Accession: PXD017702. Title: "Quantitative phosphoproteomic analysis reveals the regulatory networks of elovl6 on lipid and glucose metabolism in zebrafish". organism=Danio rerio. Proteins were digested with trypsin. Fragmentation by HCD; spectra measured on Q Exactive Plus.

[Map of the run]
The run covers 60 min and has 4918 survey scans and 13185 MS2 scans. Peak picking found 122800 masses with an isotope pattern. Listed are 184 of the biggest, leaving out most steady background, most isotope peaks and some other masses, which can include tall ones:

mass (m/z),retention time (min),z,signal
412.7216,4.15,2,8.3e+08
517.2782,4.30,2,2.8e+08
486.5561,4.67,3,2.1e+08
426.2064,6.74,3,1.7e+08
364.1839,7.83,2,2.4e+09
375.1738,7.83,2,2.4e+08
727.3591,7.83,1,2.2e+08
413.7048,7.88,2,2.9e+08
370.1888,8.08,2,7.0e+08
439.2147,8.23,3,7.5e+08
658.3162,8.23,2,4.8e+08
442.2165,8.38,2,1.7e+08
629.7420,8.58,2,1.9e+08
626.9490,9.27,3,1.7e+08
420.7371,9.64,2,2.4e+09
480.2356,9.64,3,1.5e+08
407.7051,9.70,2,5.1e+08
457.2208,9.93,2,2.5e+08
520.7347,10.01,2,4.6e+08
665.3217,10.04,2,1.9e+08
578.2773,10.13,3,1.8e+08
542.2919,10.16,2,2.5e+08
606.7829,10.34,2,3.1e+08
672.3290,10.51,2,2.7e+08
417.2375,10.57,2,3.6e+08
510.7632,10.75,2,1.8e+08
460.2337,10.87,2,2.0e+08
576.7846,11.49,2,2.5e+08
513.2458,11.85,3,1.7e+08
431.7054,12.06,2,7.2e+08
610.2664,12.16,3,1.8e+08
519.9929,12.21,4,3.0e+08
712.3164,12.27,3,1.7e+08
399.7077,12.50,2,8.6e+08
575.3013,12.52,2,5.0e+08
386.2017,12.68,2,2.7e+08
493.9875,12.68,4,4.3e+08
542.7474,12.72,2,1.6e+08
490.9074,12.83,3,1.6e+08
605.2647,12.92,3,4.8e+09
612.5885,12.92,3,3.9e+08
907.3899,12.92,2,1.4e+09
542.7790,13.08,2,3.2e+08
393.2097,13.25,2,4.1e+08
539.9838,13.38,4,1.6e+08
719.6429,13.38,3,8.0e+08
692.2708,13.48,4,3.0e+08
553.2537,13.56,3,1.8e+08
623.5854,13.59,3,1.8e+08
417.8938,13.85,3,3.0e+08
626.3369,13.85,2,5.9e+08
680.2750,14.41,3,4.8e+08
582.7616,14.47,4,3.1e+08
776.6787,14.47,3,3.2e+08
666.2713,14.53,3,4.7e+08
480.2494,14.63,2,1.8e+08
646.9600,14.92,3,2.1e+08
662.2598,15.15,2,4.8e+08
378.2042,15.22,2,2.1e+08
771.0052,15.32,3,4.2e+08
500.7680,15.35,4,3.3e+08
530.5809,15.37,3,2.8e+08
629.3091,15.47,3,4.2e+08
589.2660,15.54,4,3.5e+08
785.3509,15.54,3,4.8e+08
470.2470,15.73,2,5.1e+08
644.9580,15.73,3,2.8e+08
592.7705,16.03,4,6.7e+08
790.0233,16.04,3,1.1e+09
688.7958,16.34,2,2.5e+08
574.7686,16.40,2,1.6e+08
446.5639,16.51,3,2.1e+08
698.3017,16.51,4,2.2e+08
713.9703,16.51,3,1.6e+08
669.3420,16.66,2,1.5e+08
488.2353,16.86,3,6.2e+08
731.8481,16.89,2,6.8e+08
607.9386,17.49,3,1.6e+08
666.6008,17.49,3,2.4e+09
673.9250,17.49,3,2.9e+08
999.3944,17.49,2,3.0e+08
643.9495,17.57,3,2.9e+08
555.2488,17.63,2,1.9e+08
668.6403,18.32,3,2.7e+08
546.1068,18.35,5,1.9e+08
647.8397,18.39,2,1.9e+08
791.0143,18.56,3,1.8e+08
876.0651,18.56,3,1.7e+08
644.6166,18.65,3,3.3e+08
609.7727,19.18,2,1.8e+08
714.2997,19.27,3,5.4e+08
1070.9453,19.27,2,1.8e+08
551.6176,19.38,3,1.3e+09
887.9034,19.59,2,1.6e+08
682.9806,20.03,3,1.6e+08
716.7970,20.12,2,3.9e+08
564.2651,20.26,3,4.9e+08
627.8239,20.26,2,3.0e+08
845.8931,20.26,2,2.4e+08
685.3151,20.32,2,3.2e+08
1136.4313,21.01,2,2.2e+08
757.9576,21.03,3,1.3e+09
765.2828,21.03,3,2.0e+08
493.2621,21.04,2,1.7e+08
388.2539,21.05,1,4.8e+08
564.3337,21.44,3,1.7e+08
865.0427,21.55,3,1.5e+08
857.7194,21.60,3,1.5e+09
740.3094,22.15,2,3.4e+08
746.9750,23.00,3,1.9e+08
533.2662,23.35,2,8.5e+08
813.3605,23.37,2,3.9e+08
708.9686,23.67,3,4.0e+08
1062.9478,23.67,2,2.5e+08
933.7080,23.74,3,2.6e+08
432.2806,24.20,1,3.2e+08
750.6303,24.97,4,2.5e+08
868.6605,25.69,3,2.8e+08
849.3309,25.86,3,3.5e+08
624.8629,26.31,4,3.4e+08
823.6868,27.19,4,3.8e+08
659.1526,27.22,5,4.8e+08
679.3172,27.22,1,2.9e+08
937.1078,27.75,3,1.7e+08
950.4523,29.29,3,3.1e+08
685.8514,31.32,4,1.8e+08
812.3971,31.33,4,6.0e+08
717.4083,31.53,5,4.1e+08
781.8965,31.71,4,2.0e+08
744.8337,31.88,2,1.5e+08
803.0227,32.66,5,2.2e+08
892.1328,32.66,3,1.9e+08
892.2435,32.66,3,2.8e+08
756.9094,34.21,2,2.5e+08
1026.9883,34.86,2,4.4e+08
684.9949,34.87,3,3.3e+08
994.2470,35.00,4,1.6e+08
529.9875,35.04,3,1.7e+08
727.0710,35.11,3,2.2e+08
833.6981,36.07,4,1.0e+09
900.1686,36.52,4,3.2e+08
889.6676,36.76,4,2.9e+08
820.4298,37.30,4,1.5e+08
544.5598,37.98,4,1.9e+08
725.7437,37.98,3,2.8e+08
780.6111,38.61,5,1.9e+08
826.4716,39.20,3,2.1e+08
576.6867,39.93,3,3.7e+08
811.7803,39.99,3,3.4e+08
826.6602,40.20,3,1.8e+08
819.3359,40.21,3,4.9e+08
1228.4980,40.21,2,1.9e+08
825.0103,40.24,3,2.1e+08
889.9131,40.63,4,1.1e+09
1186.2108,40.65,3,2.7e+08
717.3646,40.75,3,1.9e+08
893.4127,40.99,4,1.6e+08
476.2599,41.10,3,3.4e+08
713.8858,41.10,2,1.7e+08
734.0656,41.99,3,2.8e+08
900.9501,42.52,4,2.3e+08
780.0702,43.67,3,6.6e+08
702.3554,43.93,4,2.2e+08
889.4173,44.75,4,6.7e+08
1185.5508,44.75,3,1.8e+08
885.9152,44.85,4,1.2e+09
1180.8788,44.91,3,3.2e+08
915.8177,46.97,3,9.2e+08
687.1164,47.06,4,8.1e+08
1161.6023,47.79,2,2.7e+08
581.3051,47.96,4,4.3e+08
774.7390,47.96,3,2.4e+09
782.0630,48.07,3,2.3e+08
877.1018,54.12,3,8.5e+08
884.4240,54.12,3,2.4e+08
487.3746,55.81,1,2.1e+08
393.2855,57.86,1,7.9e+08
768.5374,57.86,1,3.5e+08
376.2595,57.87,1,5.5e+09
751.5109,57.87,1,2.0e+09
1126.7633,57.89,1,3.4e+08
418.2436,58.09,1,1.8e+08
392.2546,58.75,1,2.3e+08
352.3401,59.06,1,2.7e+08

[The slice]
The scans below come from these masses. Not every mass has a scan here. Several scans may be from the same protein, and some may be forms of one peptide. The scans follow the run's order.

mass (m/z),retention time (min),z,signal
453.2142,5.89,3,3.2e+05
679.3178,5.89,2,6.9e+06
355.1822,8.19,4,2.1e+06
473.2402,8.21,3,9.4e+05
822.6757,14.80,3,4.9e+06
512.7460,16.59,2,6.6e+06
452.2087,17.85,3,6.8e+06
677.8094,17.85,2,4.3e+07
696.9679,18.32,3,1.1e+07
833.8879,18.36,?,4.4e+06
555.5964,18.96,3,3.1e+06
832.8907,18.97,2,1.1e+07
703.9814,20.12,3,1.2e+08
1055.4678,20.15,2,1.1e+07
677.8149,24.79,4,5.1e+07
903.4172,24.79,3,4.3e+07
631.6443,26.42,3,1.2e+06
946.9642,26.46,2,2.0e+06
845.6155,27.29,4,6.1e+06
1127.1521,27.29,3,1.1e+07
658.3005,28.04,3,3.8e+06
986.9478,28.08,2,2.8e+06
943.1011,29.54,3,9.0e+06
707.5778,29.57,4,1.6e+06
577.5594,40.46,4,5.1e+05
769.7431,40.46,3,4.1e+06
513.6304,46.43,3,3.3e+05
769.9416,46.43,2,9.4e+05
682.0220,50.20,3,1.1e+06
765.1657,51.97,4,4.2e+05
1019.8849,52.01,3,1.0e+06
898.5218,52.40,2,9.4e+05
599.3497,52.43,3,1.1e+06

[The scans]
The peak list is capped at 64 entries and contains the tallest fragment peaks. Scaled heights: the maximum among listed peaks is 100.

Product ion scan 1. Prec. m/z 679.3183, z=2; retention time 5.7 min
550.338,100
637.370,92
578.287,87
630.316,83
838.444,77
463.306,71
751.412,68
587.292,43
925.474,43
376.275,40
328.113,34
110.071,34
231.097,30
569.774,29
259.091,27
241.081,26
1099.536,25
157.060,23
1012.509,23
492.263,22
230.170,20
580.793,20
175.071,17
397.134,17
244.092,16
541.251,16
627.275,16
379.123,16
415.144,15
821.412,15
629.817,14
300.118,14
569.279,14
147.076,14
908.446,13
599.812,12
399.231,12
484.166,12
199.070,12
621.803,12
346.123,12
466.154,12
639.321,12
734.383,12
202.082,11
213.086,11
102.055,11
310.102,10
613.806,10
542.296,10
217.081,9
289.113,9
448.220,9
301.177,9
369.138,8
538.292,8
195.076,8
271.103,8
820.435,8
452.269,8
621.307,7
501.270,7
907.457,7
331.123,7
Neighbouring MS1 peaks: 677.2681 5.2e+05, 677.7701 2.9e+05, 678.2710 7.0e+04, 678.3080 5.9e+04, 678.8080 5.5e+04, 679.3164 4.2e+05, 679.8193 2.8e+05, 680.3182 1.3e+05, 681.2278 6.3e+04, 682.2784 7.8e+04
Match: EESSSSNSSSK[TMT6plex] [99%]
Source protein: Transcription elongation factor (tcea1, Q7T3C1)
Fragment matches:
102.055	a1
147.076	internal SS-CO
157.060	internal SS-H2O
175.071	internal SS
199.070	internal ES-H2O
202.082	internal SN
217.081	internal ES
230.170	intact tag
231.097	a2
241.081	b2-H2O
259.091	b2
271.103	internal SSN-H2O
289.113	internal SSN
328.113	b3-H2O
346.123	b3
376.275	y1
415.144	b4-H2O
463.306	y2
550.338	y3
637.370	y4
734.383	y5-NH3
751.412	y5
820.435	y6-H2O
821.412	y6-NH3
838.444	y6
907.457	y7-H2O
908.446	y7-NH3
925.474	y7
1012.509	y8
1099.536	y9

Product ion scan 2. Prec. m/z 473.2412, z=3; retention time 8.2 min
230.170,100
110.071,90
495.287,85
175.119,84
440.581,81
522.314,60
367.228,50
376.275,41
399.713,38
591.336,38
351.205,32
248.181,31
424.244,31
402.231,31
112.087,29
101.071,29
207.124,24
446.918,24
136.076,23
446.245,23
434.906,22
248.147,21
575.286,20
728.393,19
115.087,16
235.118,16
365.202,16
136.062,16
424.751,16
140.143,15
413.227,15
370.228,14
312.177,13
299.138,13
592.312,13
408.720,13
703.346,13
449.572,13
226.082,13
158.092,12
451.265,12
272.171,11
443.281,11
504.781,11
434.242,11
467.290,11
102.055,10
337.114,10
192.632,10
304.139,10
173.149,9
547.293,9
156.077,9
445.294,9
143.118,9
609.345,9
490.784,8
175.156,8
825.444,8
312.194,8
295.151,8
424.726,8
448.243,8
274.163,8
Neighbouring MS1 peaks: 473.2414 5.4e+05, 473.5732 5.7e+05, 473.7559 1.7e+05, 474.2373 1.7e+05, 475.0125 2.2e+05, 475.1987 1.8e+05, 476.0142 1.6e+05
Match: [TMT6plex]-HQPHS[Phospho]PIHR [98%]
Source protein: Oxysterol-binding protein-related protein 10 isoform X1 (osbpl10b, A0ACD6B5T9)
Fragment matches:
101.071	imm. Q
110.071	imm. H
112.087	imm. R-NH3
158.092	y1-NH3
175.119	y1
207.124	internal PH-CO
230.170	intact tag
235.118	internal PH
248.147	b2^2
295.151	y2-NH3
312.177	y2
365.202	b4^2
367.228	b1
399.713	b5-H3PO4^2
413.227	y7-H3PO4^2
440.581	parent-H3PO4^3
448.243	b6-H3PO4^2
467.290	a2
495.287	b2
504.781	b7-H3PO4^2
522.314	y4
591.336	y5-H3PO4
728.393	y6-H3PO4
825.444	y7-H3PO4

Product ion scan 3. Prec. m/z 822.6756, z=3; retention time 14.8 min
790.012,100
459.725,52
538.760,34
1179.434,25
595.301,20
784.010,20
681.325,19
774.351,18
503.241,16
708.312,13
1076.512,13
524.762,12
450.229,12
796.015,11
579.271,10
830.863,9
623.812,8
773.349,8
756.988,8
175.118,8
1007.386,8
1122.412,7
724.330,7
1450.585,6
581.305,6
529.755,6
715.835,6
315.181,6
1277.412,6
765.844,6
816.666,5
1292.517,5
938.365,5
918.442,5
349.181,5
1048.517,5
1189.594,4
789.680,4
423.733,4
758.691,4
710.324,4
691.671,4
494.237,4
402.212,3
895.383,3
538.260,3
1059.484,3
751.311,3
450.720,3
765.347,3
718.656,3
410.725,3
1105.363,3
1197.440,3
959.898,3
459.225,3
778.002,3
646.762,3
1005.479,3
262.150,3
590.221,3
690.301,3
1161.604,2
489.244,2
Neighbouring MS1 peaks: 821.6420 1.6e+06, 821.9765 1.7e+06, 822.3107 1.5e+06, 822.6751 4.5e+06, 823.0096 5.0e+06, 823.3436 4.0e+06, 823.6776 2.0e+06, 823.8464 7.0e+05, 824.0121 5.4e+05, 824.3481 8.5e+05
Match: [TMT6plex]-RNESSDSALGDS[Phospho]DDEETSSR [99%]
Source protein: Folliculin-interacting protein 2 isoform X1 (fnip2, A0A8M9PJ89)
Fragment matches:
175.118	y1
262.150	y2
315.181	b3^2
349.181	y3
402.212	b5^2
450.229	y4
450.720	b6-H2O^2
459.725	b6^2
494.237	b7-H2O^2
503.241	b7^2
529.755	b8-H2O^2
538.760	b8^2
579.271	y5
590.221	y11-H3PO4^2
595.301	b9^2
623.812	b10^2
646.762	y12-H3PO4^2
681.325	b11^2
690.301	y6-H2O
708.312	y6
715.835	b12-H3PO4^2
773.349	b13-H3PO4^2
790.012	parent-H3PO4^3
816.666	parent-H2O^3
830.863	b14-H3PO4^2
895.383	b15-H3PO4^2
918.442	b6
938.365	y8
959.898	b16-H3PO4^2
1005.479	b7
1007.386	y9-H3PO4
1048.517	a8
1059.484	b8-NH3
1076.512	b8
1105.363	y9
1122.412	y10-H3PO4
1161.604	a9
1179.434	y11-H3PO4
1189.594	b9
1277.412	y11
1292.517	y12-H3PO4
1450.585	y14-H3PO4

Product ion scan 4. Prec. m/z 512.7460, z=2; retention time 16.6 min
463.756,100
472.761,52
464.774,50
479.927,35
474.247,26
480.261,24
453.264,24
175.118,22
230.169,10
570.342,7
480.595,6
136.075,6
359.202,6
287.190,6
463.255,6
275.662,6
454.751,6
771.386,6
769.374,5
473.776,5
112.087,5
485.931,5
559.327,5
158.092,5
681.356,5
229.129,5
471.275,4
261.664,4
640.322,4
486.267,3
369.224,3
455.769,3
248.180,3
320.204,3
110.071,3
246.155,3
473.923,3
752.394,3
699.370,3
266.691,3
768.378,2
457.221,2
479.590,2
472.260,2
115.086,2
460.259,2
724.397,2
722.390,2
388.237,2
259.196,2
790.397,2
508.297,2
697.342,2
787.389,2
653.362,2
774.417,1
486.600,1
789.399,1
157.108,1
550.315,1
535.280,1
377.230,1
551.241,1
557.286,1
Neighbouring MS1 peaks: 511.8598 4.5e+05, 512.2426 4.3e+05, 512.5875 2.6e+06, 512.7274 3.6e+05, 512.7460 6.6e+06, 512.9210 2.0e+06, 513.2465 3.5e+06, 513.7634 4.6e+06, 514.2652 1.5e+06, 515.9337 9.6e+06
Match: [TMT6plex]-GPS[Phospho]PMAR [99%]
Source protein: Uncharacterized protein isoform X1 (wu:fb93h01, A0A8M2B9X5)
Fragment matches:
112.087	imm. R-NH3
157.108	y1-H2O
158.092	y1-NH3
175.118	y1
229.129	y2-NH3
230.169	intact tag
246.155	y2
259.196	a1
287.190	b1
453.264	b3-H3PO4
457.221	y4-NH3
463.756	parent-H3PO4^2
474.247	y4
550.315	b4-H3PO4
551.241	b3
640.322	y6-H3PO4
681.356	b5-H3PO4
752.394	b6-H3PO4

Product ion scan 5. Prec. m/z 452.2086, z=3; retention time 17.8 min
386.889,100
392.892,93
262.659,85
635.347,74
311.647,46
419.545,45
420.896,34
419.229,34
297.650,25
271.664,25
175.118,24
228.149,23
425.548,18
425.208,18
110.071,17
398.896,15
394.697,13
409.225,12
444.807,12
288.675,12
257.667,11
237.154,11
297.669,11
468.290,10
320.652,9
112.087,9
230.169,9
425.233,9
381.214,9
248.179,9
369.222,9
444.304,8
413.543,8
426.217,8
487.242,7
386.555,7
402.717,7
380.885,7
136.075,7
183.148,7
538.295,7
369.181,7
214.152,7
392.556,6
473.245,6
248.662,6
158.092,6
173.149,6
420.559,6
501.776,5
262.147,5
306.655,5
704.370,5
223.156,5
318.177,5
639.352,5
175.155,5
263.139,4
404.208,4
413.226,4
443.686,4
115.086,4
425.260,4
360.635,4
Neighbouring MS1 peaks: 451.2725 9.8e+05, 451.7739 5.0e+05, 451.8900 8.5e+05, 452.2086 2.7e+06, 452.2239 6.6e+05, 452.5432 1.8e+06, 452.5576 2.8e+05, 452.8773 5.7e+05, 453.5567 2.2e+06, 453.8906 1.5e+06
Match: [TMT6plex]-S[Phospho]RS[Phospho]PLYSR [85%]
Source protein: Uncharacterized protein isoform X1 (wu:fb93h01, A0A8M2B9X5)
Fragment matches:
112.087	imm. R-NH3
136.075	imm. Y
158.092	y1-NH3
175.118	y1
228.149	b2-H3PO4^2
230.169	intact tag
262.147	y2
311.647	b3-H3PO4^2
318.177	y5^2
360.635	b3^2
419.545	parent-H3PO4^3
425.208	y3
538.295	y4
635.347	y5
704.370	y6-H3PO4

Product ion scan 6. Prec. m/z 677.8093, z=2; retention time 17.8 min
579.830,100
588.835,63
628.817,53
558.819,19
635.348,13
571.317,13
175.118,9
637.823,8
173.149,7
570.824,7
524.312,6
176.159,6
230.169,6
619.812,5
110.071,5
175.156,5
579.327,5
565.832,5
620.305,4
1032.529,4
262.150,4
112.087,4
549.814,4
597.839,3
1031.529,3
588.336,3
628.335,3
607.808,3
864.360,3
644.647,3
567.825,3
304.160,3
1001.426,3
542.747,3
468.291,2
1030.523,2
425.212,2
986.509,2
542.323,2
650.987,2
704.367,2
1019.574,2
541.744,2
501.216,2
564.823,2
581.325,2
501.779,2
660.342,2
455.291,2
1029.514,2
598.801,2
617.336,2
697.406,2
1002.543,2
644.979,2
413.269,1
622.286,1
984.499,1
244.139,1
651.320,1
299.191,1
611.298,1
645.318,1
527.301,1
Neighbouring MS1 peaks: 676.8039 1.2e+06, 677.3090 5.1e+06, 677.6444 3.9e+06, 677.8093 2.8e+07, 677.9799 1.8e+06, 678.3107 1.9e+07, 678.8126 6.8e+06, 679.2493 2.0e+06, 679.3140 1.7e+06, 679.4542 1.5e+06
The same neutral mass as scan 5, in a different charge state and at about the same time. Recurring here: scan 5's y1, y2, y3 and y5.
Match: [TMT6plex]-S[Phospho]RS[Phospho]PLYSR [80%]
Source protein: Uncharacterized protein isoform X1 (wu:fb93h01, A0A8M2B9X5), if the peptide is right
Fragment matches:
112.087	imm. R-NH3
175.118	y1
230.169	intact tag
244.139	y2-H2O
262.150	y2
425.212	y3
455.291	b2-H3PO4
617.336	y5-H2O
622.286	b3-H3PO4
628.817	parent-H3PO4^2
635.348	y5
704.367	y6-H3PO4

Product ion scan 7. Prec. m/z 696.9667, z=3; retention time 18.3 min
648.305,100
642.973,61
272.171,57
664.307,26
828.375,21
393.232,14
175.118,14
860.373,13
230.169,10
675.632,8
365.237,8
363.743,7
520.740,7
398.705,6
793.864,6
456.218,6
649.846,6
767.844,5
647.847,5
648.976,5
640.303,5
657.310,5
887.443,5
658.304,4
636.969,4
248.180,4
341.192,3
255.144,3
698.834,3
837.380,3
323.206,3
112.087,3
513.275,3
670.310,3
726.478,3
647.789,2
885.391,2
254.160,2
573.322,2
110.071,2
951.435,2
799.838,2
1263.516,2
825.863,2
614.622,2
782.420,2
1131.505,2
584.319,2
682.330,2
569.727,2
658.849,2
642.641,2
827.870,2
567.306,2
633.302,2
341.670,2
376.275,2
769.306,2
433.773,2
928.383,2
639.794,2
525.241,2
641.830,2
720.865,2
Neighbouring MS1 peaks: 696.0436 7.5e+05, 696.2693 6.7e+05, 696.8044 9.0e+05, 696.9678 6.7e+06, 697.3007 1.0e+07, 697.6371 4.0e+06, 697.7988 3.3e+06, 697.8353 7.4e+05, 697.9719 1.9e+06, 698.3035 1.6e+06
Match: [TMT6plex]-YPM[Oxidation]QADEDRPSDS[Phospho]PR [99%]
Source protein: Uncharacterized protein isoform X1 (wu:fb93h01, A0A8M2B9X5)
Fragment matches:
112.087	imm. R-NH3
175.118	y1
230.169	intact tag
254.160	y2-H2O
255.144	y2-NH3
272.171	y2
341.192	y3-H3PO4
365.237	a1
393.232	b1
398.705	y7-H3PO4^2
456.218	y4-H3PO4
520.740	y9-H3PO4^2
569.727	y9^2
573.322	b3-CH4SO
640.303	y6-H3PO4
664.307	parent-H3PO4^3
675.632	parent-CH4SO^3
799.838	y14-H3PO4^2
825.863	b12^2
860.373	b13-H3PO4^2
887.443	b6-CH4SO
951.435	b6
1131.505	b8-CH4SO

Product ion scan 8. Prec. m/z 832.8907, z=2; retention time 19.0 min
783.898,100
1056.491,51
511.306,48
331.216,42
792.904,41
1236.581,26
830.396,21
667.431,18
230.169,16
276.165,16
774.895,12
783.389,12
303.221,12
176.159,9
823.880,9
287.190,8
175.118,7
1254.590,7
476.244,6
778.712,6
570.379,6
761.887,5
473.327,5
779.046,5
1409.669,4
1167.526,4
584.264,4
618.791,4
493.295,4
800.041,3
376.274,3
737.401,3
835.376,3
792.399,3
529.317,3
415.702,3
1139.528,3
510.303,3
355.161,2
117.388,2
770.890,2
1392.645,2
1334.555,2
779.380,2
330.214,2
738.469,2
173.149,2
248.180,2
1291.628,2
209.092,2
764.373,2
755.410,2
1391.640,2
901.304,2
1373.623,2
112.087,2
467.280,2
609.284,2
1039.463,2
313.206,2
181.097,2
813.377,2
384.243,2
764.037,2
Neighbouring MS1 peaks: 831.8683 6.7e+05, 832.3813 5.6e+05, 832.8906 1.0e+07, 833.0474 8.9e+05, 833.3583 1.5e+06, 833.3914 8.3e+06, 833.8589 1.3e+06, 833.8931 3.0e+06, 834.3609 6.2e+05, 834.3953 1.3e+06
Match: [TMT6plex]-TPT[Phospho]PEPQEAETR [99%]
Source protein: Nuclear receptor-binding protein 2 (nrbp2b, A0A8M9PXK2)
Fragment matches:
112.087	imm. R-NH3
175.118	y1
230.169	intact tag
276.165	y2
303.221	a1
331.216	b1
355.161	internal EPQ
415.702	y7^2
476.244	y4
511.306	b3-H3PO4
609.284	b3
618.791	y11-H3PO4^2
737.401	b5-H3PO4
783.898	parent-H3PO4^2
813.377	y7-NH3
823.880	parent-H2O^2
830.396	y7
835.376	b5
1039.463	y9-NH3
1056.491	y9
1139.528	y10-H3PO4
1236.581	y11-H3PO4
1291.628	b10-H3PO4
1334.555	y11

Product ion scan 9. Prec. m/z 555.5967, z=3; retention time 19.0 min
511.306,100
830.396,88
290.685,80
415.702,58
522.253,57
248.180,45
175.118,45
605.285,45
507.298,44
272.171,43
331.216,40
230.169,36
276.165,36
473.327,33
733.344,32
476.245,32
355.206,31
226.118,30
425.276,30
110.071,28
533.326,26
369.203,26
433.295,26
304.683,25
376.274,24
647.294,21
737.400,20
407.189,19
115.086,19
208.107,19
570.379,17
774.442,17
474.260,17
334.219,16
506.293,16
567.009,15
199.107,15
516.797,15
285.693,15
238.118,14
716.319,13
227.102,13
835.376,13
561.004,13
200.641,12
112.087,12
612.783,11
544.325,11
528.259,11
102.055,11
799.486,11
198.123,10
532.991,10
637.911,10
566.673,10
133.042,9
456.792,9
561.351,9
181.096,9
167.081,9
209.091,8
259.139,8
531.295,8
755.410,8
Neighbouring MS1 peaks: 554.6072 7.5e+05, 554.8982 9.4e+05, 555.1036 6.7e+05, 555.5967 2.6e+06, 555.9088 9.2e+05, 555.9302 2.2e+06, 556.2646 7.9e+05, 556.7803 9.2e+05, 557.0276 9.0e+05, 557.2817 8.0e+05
Same neutral mass as scan 8, in a different charge state and at about the same time. Shared peaks include that scan's b1, b5, y1, y2, y4, y7 and y7^2.
Match: [TMT6plex]-TPT[Phospho]PEPQEAETR [99%]
Source protein: Nuclear receptor-binding protein 2 (nrbp2b, A0A8M9PXK2)
Fragment matches:
102.055	imm. E
112.087	imm. R-NH3
175.118	y1
230.169	intact tag
259.139	y2-NH3
276.165	y2
331.216	b1
407.189	y7-NH3^2
415.702	y7^2
476.245	y4
511.306	b3-H3PO4
605.285	y5
716.319	y6-NH3
733.344	y6
737.400	b5-H3PO4
830.396	y7
835.376	b5

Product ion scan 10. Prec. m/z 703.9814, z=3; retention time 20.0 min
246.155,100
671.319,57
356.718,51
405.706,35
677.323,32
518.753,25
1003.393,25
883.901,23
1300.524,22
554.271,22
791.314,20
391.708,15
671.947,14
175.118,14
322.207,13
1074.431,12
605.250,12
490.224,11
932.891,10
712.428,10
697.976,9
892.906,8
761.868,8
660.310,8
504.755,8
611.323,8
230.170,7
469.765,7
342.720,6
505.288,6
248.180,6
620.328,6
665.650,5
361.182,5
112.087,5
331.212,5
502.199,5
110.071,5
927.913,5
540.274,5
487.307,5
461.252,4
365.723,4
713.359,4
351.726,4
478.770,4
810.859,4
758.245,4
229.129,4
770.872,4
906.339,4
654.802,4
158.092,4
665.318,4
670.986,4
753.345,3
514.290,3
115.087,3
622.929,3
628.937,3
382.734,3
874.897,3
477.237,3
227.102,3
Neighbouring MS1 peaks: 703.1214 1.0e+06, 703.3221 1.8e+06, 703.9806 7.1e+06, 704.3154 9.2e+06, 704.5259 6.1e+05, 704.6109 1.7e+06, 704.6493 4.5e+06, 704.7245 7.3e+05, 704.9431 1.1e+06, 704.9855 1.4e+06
Match: [TMT6plex]-GSLRS[Phospho]PEAPDADDEDAR [99%]
Source protein: Caldesmon 1a isoform X1 (cald1a, A0AC58J5D2)
Fragment matches:
112.087	imm. R-NH3
158.092	y1-NH3
175.118	y1
227.102	internal PE
229.129	y2-NH3
230.170	intact tag
246.155	y2
322.207	b4^2
356.718	b5-H3PO4^2
361.182	y3
405.706	b5^2
469.765	b7-H3PO4^2
487.307	b3
490.224	y4
502.199	y9^2
505.288	b8-H3PO4^2
518.753	b7^2
554.271	b8^2
605.250	y5
611.323	b10-H3PO4^2
660.310	b10^2
671.319	parent-H3PO4^3
697.976	parent-H2O^3
712.428	b5-H3PO4
753.345	b12^2
761.868	b13-H3PO4^2
791.314	y7
810.859	b13^2
883.901	b15-H3PO4^2
906.339	y8
932.891	b15^2
1003.393	y9
1074.431	y10
1300.524	y12

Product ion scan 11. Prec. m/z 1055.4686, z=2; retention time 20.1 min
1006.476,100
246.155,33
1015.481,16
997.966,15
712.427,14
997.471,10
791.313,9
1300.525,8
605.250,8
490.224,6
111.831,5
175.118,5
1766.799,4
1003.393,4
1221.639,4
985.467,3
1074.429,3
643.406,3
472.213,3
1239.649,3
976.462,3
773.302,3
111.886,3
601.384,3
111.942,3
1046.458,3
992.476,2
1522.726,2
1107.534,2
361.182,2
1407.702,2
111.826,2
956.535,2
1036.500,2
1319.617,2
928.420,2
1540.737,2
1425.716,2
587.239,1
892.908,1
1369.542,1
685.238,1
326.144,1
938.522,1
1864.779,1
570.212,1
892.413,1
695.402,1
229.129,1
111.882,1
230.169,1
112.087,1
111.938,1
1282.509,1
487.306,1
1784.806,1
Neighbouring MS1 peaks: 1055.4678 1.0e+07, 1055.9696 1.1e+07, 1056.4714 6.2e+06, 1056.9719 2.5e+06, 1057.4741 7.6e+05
Same neutral mass as scan 10, at another charge and at about the same time. Recurring here: scan 10's y2, y3, y4, y5, y7, y9, y10 and y12.
Match: [TMT6plex]-GSLRS[Phospho]PEAPDADDEDAR [99%]
Source protein: Caldesmon 1a isoform X1 (cald1a, A0AC58J5D2)
Fragment matches:
112.087	imm. R-NH3
175.118	y1
229.129	y2-NH3
230.169	intact tag
246.155	y2
361.182	y3
472.213	y4-H2O
487.306	b3
490.224	y4
587.239	y5-H2O
605.250	y5
643.406	b4
712.427	b5-H3PO4
773.302	y7-H2O
791.313	y7
938.522	b7-H3PO4
1003.393	y9
1006.476	parent-H3PO4^2
1036.500	b7
1046.458	parent-H2O^2
1074.429	y10
1107.534	b8
1221.639	b10-H3PO4
1282.509	y12-H2O
1300.525	y12
1319.617	b10
1369.542	y13-H3PO4
1407.702	b12-H3PO4
1522.726	b13-H3PO4
1766.799	b15-H3PO4
1864.779	b15

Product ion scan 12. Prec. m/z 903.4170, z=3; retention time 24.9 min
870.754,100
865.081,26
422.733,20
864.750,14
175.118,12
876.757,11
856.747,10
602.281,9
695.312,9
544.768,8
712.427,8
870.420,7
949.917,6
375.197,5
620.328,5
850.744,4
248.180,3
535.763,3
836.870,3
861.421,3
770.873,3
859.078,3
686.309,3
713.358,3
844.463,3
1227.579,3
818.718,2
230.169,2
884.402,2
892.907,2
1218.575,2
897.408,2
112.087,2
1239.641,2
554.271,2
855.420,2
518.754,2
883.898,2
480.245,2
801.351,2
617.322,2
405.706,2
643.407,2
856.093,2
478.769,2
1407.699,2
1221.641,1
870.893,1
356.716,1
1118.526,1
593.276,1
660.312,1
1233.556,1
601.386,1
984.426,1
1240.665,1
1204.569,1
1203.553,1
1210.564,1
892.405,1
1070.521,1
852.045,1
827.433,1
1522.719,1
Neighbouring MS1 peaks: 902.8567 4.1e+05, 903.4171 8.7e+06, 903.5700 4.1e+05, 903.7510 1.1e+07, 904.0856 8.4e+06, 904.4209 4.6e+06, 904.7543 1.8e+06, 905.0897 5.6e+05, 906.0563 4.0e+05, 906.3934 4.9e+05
Relative to scan 11, the neutral mass is about 598.31 Da heavier. Shared peaks include that scan's b4 and y1. Shifted by that mass: scan 11's y2 to 844.463 (y7 here), y5 to 1203.553 (y10 here).
Match: [TMT6plex]-GSLRS[Phospho]PEAPDADDEDARLEAER [99%]
Source protein: Caldesmon 1a isoform X1 (cald1a, A0AC58J5D2)
Fragment matches:
112.087	imm. R-NH3
175.118	y1
230.169	intact tag
356.716	b5-H3PO4^2
375.197	y3
405.706	b5^2
422.733	y7^2
480.245	y8^2
518.754	b7^2
535.763	y9-H2O^2
544.768	y9^2
554.271	b8^2
593.276	y10-H2O^2
602.281	y10^2
617.322	y5
643.407	b4
660.312	b10^2
686.309	y12-H2O^2
695.312	y12^2
712.427	b5-H3PO4
801.351	y14^2
827.433	y7-NH3
836.870	y15^2
844.463	y7
870.754	parent-H3PO4^3
883.898	b15-H3PO4^2
884.402	b15-H3PO4^2 13C
897.408	parent-H2O^3
949.917	y17^2
984.426	y18-H3PO4^2
1070.521	y9-H2O
1118.526	b19-H3PO4^2
1203.553	y10
1218.575	b21-H3PO4^2
1221.641	b10-H3PO4
1407.699	b12-H3PO4
1522.719	b13-H3PO4

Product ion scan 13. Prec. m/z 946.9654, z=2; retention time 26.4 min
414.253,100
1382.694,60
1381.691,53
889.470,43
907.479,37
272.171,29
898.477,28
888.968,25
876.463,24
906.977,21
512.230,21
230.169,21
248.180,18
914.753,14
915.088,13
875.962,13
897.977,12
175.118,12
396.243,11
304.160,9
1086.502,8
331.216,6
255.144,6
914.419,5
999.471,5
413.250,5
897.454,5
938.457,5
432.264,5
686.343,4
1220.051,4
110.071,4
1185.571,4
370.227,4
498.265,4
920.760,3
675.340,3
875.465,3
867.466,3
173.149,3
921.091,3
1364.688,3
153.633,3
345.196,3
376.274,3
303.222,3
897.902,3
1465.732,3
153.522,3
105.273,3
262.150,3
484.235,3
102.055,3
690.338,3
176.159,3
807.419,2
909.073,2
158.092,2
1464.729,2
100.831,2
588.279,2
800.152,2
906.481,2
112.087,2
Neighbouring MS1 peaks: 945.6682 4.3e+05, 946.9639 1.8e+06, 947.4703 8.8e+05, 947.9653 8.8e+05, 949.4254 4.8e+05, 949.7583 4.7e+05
Match: [TMT6plex]-TT[Phospho]PVVSPSETSPEPR [99%]
Source protein: Transcription elongation factor (tcea1, Q7T3C1)
Fragment matches:
102.055	imm. E
112.087	imm. R-NH3
158.092	y1-NH3
175.118	y1
230.169	intact tag
255.144	y2-NH3
272.171	y2
303.222	a1
331.216	b1
414.253	b2-H3PO4
484.235	a2
498.265	y4
512.230	b2
686.343	y6
690.338	b4-H2O
807.419	b5
897.977	parent-H3PO4^2
999.471	y9
1086.502	y10
1185.571	y11
1381.691	y13
1382.694	y13 13C
1464.729	y14-H3PO4
1465.732	y14-H3PO4 13C

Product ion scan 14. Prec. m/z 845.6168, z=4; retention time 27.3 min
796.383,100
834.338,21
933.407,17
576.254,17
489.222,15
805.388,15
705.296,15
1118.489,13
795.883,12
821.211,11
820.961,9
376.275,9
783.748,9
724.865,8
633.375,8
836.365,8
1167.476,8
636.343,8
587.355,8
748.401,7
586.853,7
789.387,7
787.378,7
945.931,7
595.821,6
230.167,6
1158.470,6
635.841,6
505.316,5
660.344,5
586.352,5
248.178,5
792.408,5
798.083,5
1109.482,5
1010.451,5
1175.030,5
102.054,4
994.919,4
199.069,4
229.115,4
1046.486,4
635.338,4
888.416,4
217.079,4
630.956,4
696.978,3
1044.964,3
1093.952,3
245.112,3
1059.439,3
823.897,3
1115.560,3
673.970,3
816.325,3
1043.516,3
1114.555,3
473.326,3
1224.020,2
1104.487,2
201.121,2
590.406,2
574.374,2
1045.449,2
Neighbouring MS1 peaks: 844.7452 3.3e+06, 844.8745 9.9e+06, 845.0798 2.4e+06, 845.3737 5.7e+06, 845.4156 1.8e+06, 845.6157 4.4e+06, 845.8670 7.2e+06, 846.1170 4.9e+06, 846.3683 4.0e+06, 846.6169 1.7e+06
Match: [TMT6plex]-NSGSEEK[TMT6plex]EEES[Phospho]EDESEIVEESPC[Carbamidomethyl]GR [99%]
Source protein: Nuclear receptor-binding protein 2 (nrbp2b, A0A8M9PXK2)
Fragment matches:
102.054	imm. E
230.167	intact tag
245.112	y4^2
489.222	y4
576.254	y5
595.821	b7^2
660.344	b8^2
705.296	y6
724.865	b9^2
789.387	b10^2
816.325	y7-H2O
823.897	b11-H3PO4^2
834.338	y7
888.416	b12-H3PO4^2
933.407	y8
945.931	b13-H3PO4^2
994.919	b13^2
1010.451	b14-H3PO4^2
1046.486	y9
1059.439	b14^2
1093.952	b15-H2O^2
1118.489	b16-H3PO4^2
1158.470	b16-H2O^2
1167.476	b16^2
1175.030	b17-H3PO4^2
1224.020	b17^2

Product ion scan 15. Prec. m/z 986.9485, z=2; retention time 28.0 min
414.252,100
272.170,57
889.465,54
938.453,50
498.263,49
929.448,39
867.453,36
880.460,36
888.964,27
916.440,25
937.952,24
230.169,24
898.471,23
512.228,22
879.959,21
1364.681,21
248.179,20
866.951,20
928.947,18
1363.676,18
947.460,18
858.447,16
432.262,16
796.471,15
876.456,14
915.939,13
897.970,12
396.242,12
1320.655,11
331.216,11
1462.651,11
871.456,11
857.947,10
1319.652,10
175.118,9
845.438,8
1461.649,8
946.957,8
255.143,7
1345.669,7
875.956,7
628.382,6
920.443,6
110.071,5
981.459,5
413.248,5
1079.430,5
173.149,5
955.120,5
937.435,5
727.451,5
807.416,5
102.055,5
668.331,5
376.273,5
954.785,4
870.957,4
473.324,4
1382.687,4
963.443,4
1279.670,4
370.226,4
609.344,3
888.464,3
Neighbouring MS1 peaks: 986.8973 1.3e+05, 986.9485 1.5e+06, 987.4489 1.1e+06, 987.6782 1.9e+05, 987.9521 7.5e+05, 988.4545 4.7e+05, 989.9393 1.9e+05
Compared with scan 13, this peptide measures about 79.97 Da heavier. Shared peaks include scan 13's b1, y1, y2 and y4. Shifted by that mass: that scan's y9 to 1079.430.
Match: [TMT6plex]-TTPVVS[Phospho]PSETS[Phospho]PEPR [85%] / [TMT6plex]-TT[Phospho]PVVSPSETS[Phospho]PEPR [5%] / [TMT6plex]-TTPVVS[Phospho]PSET[Phospho]SPEPR [5%]
Localization is not certain.
Source protein: Transcription elongation factor (tcea1, Q7T3C1)
Fragment matches (top candidate):
102.055	imm. E
175.118	y1
230.169	intact tag
255.143	y2-NH3
272.170	y2
331.216	b1
414.252	b2-H2O
432.262	b2
498.263	y4
628.382	b4
668.331	y6-H3PO4
727.451	b5
796.471	b6-H3PO4
937.952	parent-H3PO4^2
938.453	parent-H3PO4^2 13C
981.459	y9-H3PO4
1079.430	y9

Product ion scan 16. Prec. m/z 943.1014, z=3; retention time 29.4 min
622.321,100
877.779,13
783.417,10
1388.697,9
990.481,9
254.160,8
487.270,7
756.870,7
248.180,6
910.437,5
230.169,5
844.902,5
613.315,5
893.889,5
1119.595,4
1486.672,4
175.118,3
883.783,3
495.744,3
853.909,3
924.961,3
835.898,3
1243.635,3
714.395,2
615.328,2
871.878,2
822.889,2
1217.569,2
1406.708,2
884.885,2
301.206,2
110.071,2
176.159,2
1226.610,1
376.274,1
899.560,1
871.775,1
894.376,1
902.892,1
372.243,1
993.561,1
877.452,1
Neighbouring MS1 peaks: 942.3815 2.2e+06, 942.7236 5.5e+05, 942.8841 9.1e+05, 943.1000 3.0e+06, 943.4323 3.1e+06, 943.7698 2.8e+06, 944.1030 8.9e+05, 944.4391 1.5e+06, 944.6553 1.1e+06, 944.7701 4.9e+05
Match: [TMT6plex]-AADQVS[Phospho]PLGS[Phospho]PGDPRPPVSSSSSSR [90%]
Source protein: TOM1-like protein 2 (tom1l2a, E7FC90)
Fragment matches:
175.118	y1
230.169	intact tag
254.160	internal PR
301.206	b1
372.243	b2
487.270	b3
495.744	y10^2
613.315	y12-H2O^2
615.328	b4
622.321	y12^2
714.395	b5
756.870	y15^2
783.417	b6-H3PO4
910.437	parent-H3PO4^3
924.961	y19-H3PO4^2
990.481	y10
993.561	b8-H3PO4
1217.569	b10-H3PO4
1226.610	y12-NH3
1243.635	y12
1486.672	b13-H3PO4

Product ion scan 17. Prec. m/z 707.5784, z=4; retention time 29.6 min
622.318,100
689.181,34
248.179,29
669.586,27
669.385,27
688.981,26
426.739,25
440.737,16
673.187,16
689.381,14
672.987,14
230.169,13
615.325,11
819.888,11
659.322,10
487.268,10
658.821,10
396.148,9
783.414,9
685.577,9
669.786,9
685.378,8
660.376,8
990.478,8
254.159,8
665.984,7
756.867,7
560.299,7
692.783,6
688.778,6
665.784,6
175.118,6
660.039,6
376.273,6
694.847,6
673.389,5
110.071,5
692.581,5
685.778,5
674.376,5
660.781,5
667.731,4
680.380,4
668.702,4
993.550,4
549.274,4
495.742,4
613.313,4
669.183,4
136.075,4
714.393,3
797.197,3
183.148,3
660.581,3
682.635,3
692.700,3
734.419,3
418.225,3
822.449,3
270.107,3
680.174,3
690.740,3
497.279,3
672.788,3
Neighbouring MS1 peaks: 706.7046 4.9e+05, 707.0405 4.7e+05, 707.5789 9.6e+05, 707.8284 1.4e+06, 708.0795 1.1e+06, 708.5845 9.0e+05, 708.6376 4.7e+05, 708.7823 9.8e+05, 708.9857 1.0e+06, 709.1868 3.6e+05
Same neutral mass as scan 16, in a different charge state and at about the same time. Shared peaks include that scan's b3, b4, b5, y1, y10, y10^2, y12^2 and y15^2.
Match: [TMT6plex]-AADQVS[Phospho]PLGS[Phospho]PGDPRPPVSSSSSSR [90%]
Source protein: TOM1-like protein 2 (tom1l2a, E7FC90)
Fragment matches:
175.118	y1
230.169	intact tag
270.107	internal PGD
487.268	b3
495.742	y10^2
613.313	y12-H2O^2
615.325	b4
622.318	y12^2
714.393	b5
756.867	y15^2
783.414	b6-H3PO4
819.888	y17-H3PO4^2
990.478	y10
993.550	b8-H3PO4

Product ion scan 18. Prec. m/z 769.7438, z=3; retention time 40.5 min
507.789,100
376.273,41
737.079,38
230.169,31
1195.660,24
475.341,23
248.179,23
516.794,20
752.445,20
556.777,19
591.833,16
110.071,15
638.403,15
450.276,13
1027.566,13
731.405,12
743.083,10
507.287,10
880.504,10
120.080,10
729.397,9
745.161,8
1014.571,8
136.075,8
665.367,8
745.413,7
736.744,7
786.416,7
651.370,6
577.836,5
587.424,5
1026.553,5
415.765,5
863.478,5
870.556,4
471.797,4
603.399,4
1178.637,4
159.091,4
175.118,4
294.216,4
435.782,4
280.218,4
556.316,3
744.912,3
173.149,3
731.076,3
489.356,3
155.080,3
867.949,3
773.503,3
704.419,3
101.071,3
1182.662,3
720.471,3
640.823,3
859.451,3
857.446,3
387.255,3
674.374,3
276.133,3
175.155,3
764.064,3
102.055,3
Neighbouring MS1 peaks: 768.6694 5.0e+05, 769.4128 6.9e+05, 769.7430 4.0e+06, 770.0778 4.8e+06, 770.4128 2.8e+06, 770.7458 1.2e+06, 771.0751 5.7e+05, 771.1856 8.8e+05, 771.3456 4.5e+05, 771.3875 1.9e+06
Match: [TMT6plex]-K[TMT6plex]WGS[Phospho]DPAFQNYVK[TMT6plex] [99%]
Source protein: Uncharacterized protein si:ch211-210c8.6 (si:ch211-210c8.6, A0A8M9PFL7)
Fragment matches:
101.071	imm. Q
120.080	imm. F
136.075	imm. Y
159.091	imm. W
230.169	intact tag
276.133	internal FQ
294.216	b1^2
376.273	y1
387.255	b2^2
415.765	b3^2
450.276	b4-H3PO4^2
475.341	y2
507.789	b5-H3PO4^2
556.316	b6-H3PO4^2
556.777	b5^2
587.424	b1
591.833	b7-H3PO4^2
638.403	y3
640.823	b7^2
665.367	b8-H3PO4^2
729.397	b9-H3PO4^2
737.079	parent-H3PO4^3
752.445	y4
764.064	parent-NH3^3
773.503	b2
786.416	b10-H3PO4^2
863.478	y5-NH3
867.949	b11-H3PO4^2
880.504	y5
1014.571	b5-H3PO4
1027.566	y6
1178.637	y8-NH3
1182.662	b7-H3PO4
1195.660	y8

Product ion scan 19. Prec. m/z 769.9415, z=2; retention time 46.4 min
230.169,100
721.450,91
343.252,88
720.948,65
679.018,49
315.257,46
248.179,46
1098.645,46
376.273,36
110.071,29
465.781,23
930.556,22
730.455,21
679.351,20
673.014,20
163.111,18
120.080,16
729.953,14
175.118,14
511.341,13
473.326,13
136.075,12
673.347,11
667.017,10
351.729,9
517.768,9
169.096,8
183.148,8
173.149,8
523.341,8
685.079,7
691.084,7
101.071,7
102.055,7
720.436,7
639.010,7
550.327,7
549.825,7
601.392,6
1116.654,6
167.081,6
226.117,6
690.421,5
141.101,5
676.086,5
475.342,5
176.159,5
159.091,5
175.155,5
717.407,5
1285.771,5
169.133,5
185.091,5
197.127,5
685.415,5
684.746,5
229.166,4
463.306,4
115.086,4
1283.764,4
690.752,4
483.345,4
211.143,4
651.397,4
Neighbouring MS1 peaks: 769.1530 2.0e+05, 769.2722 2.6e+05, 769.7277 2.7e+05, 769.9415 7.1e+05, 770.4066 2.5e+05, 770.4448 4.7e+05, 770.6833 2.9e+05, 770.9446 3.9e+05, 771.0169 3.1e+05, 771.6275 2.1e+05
Match: [TMT6plex]-IPAPIS[Phospho]QFK[TMT6plex] [85%]
Source protein: Creatine kinase U-type, mitochondrial (ckmt1, Q7ZUN7)
Fragment matches:
101.071	imm. Q
120.080	imm. F
230.169	intact tag
315.257	a1
343.252	b1
376.273	y1
465.781	y6-H3PO4^2
483.345	a3
511.341	b3
523.341	y2
549.825	y8-H3PO4^2
550.327	y8-H3PO4^2 13C
651.397	y3
720.948	parent-H3PO4^2
721.450	parent-H3PO4^2 13C
930.556	y6-H3PO4
1098.645	y8-H3PO4

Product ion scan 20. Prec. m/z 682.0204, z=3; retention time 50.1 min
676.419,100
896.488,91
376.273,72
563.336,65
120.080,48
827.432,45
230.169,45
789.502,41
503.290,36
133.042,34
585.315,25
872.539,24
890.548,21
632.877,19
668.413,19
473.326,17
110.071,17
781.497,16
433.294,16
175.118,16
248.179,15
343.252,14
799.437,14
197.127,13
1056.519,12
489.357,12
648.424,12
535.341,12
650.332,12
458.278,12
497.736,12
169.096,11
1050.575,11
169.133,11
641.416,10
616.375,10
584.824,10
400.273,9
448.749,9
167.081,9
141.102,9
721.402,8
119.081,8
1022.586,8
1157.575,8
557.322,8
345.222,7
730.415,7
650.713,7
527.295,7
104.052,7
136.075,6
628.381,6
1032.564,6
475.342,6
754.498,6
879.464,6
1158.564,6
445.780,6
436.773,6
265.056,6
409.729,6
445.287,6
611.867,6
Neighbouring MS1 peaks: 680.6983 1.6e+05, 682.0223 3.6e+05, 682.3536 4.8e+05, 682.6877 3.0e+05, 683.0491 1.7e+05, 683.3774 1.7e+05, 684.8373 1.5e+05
Match: [TMT6plex]-LGYILTC[Carbamidomethyl]PS[Phospho]NLGTGLR [99%]
Source protein: Creatine kinase U-type, mitochondrial (ckmt1, Q7ZUN7)
Fragment matches:
133.042	imm. C(cam)
136.075	imm. Y
175.118	y1
230.169	intact tag
265.056	internal PS[Phospho]
343.252	b1
345.222	y3
400.273	b2
448.749	y9-H3PO4^2
497.736	y9^2
503.290	y5
535.341	a3
563.336	b3
616.375	y6
648.424	a4
676.419	b4
730.415	y7
789.502	b5
799.437	y8-H3PO4
872.539	b6-H2O
890.548	b6
896.488	y9-H3PO4
1022.586	a7
1032.564	b7-H2O
1050.575	b7
1056.519	y10-H3PO4
1157.575	y11-H3PO4

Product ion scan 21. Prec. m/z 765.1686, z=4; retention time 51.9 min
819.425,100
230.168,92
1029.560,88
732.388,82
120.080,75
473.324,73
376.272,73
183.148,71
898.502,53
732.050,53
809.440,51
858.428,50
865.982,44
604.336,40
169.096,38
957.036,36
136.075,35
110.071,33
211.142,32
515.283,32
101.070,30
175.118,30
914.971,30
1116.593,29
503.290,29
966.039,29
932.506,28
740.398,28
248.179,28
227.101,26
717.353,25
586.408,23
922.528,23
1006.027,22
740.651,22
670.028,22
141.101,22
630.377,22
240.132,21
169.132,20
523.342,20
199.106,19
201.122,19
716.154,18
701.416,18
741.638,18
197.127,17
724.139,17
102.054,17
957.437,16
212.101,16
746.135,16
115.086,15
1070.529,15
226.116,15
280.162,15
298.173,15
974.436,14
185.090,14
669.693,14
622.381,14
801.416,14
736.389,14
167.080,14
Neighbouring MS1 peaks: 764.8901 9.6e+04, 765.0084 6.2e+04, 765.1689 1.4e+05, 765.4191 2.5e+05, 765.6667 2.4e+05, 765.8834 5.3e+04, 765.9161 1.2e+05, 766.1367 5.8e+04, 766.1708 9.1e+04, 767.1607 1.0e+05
Match: [TMT6plex]-ALS[Phospho]FASLDK[TMT6plex]EDLLSPISQTSLQR [85%]
Source protein: Rapamycin-insensitive companion of mTOR isoform X1 (rictorb, A0A8M3B4Q4)
Fragment matches:
101.070	imm. Q
102.054	imm. E
120.080	imm. F
167.080	internal SP-H2O
175.118	y1
183.148	internal PI-CO
185.090	internal SP
201.122	internal SL
211.142	internal PI
230.168	intact tag
280.162	internal LSP-H2O
298.173	internal LSP
503.290	y4
515.283	y9^2
604.336	y5
630.377	b4-H3PO4
701.416	b5-H3PO4
717.353	internal DK[TMT6plex]ED
732.388	y6
736.389	b9^2
801.416	y7-H2O
809.440	b11-H3PO4^2
819.425	y7
858.428	b11^2
865.982	b12-H3PO4^2
914.971	b12^2
922.528	b13-H3PO4^2
932.506	y8
966.039	b14-H3PO4^2
1006.027	b14-H2O^2
1029.560	y9
1116.593	y10

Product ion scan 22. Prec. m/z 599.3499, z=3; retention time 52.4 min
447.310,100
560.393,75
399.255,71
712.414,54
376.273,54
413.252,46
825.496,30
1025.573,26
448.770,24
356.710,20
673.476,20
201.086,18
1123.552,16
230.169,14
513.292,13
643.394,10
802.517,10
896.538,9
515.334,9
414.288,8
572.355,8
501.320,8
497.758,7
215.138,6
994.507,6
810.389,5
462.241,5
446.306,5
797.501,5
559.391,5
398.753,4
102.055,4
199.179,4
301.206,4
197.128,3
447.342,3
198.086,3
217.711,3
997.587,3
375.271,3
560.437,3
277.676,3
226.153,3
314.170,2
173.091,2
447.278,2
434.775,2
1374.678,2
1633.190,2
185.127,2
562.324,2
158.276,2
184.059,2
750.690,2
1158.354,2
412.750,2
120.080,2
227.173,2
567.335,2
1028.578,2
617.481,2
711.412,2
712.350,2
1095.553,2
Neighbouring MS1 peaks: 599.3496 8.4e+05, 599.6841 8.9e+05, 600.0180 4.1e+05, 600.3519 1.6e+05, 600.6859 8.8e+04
Match: [TMT6plex]-AITGAS[Phospho]LAEILAK[TMT6plex] [99%]
Source protein: Large ribosomal subunit protein eL24 (rpl24, Q8JGR4)
Fragment matches:
102.055	imm. E
173.091	internal AE-CO
185.127	internal LA
197.128	internal IT-H2O
199.179	internal IL-CO
201.086	internal AE
215.138	internal IT
227.173	internal IL
230.169	intact tag
301.206	b1
314.170	internal LAE
376.273	y1
414.288	b2
447.310	y2
515.334	b3
560.393	y3
572.355	b4
643.394	b5
673.476	y4
712.414	b6-H3PO4
802.517	y5
810.389	b6
825.496	b7-H3PO4
896.538	b8-H3PO4
994.507	b8
1025.573	b9-H3PO4
1095.553	a9
1123.552	b9

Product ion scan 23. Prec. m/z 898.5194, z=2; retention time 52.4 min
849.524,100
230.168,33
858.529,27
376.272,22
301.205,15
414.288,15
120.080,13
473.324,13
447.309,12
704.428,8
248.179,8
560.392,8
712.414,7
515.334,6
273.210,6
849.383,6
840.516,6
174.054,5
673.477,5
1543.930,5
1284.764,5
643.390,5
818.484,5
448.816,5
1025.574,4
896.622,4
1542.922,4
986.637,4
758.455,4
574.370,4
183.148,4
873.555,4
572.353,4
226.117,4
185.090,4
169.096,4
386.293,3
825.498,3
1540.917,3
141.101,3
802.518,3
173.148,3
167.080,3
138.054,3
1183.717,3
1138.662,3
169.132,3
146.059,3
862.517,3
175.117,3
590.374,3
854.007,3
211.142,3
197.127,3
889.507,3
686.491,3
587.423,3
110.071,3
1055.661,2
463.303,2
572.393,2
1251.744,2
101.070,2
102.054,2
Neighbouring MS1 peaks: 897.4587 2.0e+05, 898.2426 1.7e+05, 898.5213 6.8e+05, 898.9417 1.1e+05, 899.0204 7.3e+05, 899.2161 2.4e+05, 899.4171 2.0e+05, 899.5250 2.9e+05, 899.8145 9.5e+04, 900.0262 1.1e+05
Same neutral mass as scan 22, in a different charge state and at about the same time. Recurring here: scan 22's b3, b4, b5, y1, y2, y3, y4 and y5.
Match: [TMT6plex]-AITGAS[Phospho]LAEILAK[TMT6plex] [99%]
Source protein: Large ribosomal subunit protein eL24 (rpl24, Q8JGR4)
Fragment matches:
102.054	imm. E
230.168	intact tag
273.210	a1
301.205	b1
376.272	y1
386.293	a2
414.288	b2
447.309	y2
515.334	b3
560.392	y3
572.353	b4
643.390	b5
673.477	y4
712.414	b6-H3PO4
802.518	y5
825.498	b7-H3PO4
849.524	parent-H3PO4^2
873.555	y6
889.507	parent-H2O^2
986.637	y7
1025.574	b9-H3PO4
1055.661	y8-H3PO4
1138.662	b10-H3PO4
1183.717	y10-H3PO4
1251.744	b11-H3PO4
1284.764	y11-H3PO4

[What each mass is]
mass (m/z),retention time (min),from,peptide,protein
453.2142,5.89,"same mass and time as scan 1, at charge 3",EESSSSNSSSK[TMT6plex],tcea1
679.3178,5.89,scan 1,EESSSSNSSSK[TMT6plex],tcea1
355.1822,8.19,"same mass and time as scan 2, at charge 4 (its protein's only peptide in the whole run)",[TMT6plex]-HQPHS[Phospho]PIHR,osbpl10b (rests on one peptide)
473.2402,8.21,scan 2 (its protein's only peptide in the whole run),[TMT6plex]-HQPHS[Phospho]PIHR,osbpl10b (rests on one peptide)
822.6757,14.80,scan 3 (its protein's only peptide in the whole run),[TMT6plex]-RNESSDSALGDS[Phospho]DDEETSSR,fnip2 (rests on one peptide)
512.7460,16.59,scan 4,[TMT6plex]-GPS[Phospho]PMAR,wu:fb93h01
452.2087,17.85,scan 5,[TMT6plex]-S[Phospho]RS[Phospho]PLYSR,wu:fb93h01
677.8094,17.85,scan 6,[TMT6plex]-S[Phospho]RS[Phospho]PLYSR (uncertain),"wu:fb93h01, if the peptide is right"
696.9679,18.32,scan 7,[TMT6plex]-YPM[Oxidation]QADEDRPSDS[Phospho]PR,wu:fb93h01
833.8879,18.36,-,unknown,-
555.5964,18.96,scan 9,[TMT6plex]-TPT[Phospho]PEPQEAETR,nrbp2b
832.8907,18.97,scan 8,[TMT6plex]-TPT[Phospho]PEPQEAETR,nrbp2b
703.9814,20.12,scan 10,[TMT6plex]-GSLRS[Phospho]PEAPDADDEDAR,cald1a
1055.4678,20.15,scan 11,[TMT6plex]-GSLRS[Phospho]PEAPDADDEDAR,cald1a
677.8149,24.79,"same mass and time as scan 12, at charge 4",[TMT6plex]-GSLRS[Phospho]PEAPDADDEDARLEAER,cald1a
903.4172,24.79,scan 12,[TMT6plex]-GSLRS[Phospho]PEAPDADDEDARLEAER,cald1a
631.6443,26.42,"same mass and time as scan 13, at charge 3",[TMT6plex]-TT[Phospho]PVVSPSETSPEPR,tcea1
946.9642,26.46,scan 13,[TMT6plex]-TT[Phospho]PVVSPSETSPEPR,tcea1
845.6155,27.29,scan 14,[TMT6plex]-NSGSEEK[TMT6plex]EEES[Phospho]EDESEIVEESPC[Carbamidomethyl]GR,nrbp2b
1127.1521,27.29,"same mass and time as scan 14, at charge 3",[TMT6plex]-NSGSEEK[TMT6plex]EEES[Phospho]EDESEIVEESPC[Carbamidomethyl]GR,nrbp2b
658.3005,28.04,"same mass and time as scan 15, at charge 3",[TMT6plex]-TTPVVS[Phospho]PSETS[Phospho]PEPR (site uncertain),tcea1
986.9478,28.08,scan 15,[TMT6plex]-TTPVVS[Phospho]PSETS[Phospho]PEPR (site uncertain),tcea1
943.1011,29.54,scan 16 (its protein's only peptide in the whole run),[TMT6plex]-AADQVS[Phospho]PLGS[Phospho]PGDPRPPVSSSSSSR,tom1l2a (rests on one peptide)
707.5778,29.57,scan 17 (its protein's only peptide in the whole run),[TMT6plex]-AADQVS[Phospho]PLGS[Phospho]PGDPRPPVSSSSSSR,tom1l2a (rests on one peptide)
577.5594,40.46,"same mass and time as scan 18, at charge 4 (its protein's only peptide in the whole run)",[TMT6plex]-K[TMT6plex]WGS[Phospho]DPAFQNYVK[TMT6plex],si:ch211-210c8.6 (rests on one peptide)
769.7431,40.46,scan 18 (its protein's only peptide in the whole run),[TMT6plex]-K[TMT6plex]WGS[Phospho]DPAFQNYVK[TMT6plex],si:ch211-210c8.6 (rests on one peptide)
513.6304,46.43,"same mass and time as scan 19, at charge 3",[TMT6plex]-IPAPIS[Phospho]QFK[TMT6plex],ckmt1
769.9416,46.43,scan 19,[TMT6plex]-IPAPIS[Phospho]QFK[TMT6plex],ckmt1
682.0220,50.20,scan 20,[TMT6plex]-LGYILTC[Carbamidomethyl]PS[Phospho]NLGTGLR,ckmt1
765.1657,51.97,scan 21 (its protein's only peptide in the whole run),[TMT6plex]-ALS[Phospho]FASLDK[TMT6plex]EDLLSPISQTSLQR,rictorb (rests on one peptide)
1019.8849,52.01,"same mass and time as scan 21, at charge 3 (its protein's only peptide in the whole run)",[TMT6plex]-ALS[Phospho]FASLDK[TMT6plex]EDLLSPISQTSLQR,rictorb (rests on one peptide)
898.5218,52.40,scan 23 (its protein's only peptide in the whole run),[TMT6plex]-AITGAS[Phospho]LAEILAK[TMT6plex],rpl24 (rests on one peptide)
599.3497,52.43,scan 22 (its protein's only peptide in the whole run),[TMT6plex]-AITGAS[Phospho]LAEILAK[TMT6plex],rpl24 (rests on one peptide)

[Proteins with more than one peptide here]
- Scans 1, 13 and 15: 2 peptides of Transcription elongation factor (tcea1, Q7T3C1). These scans cover residues 98-123 of its 309 residues.
- Scans 4, 5 and 7: 3 peptides of Uncharacterized protein isoform X1 (wu:fb93h01, A0A8M2B9X5). These scans cover residues 6-13 and 81-102 of its 675 residues. Scan 6 may belong here too.
- Scans 8, 9 and 14: 2 peptides of Nuclear receptor-binding protein 2 (nrbp2b, A0A8M9PXK2). These scans cover residues 9-33 and 416-427 of its 513 residues.
- Scans 10, 11 and 12: 2 peptides of Caldesmon 1a isoform X1 (cald1a, A0AC58J5D2). These scans cover residues 319-340 of its 608 residues.
- Scans 19 and 20: 2 peptides of Creatine kinase U-type, mitochondrial (ckmt1, Q7ZUN7). These scans cover residues 311-326 and 409-417 of its 417 residues.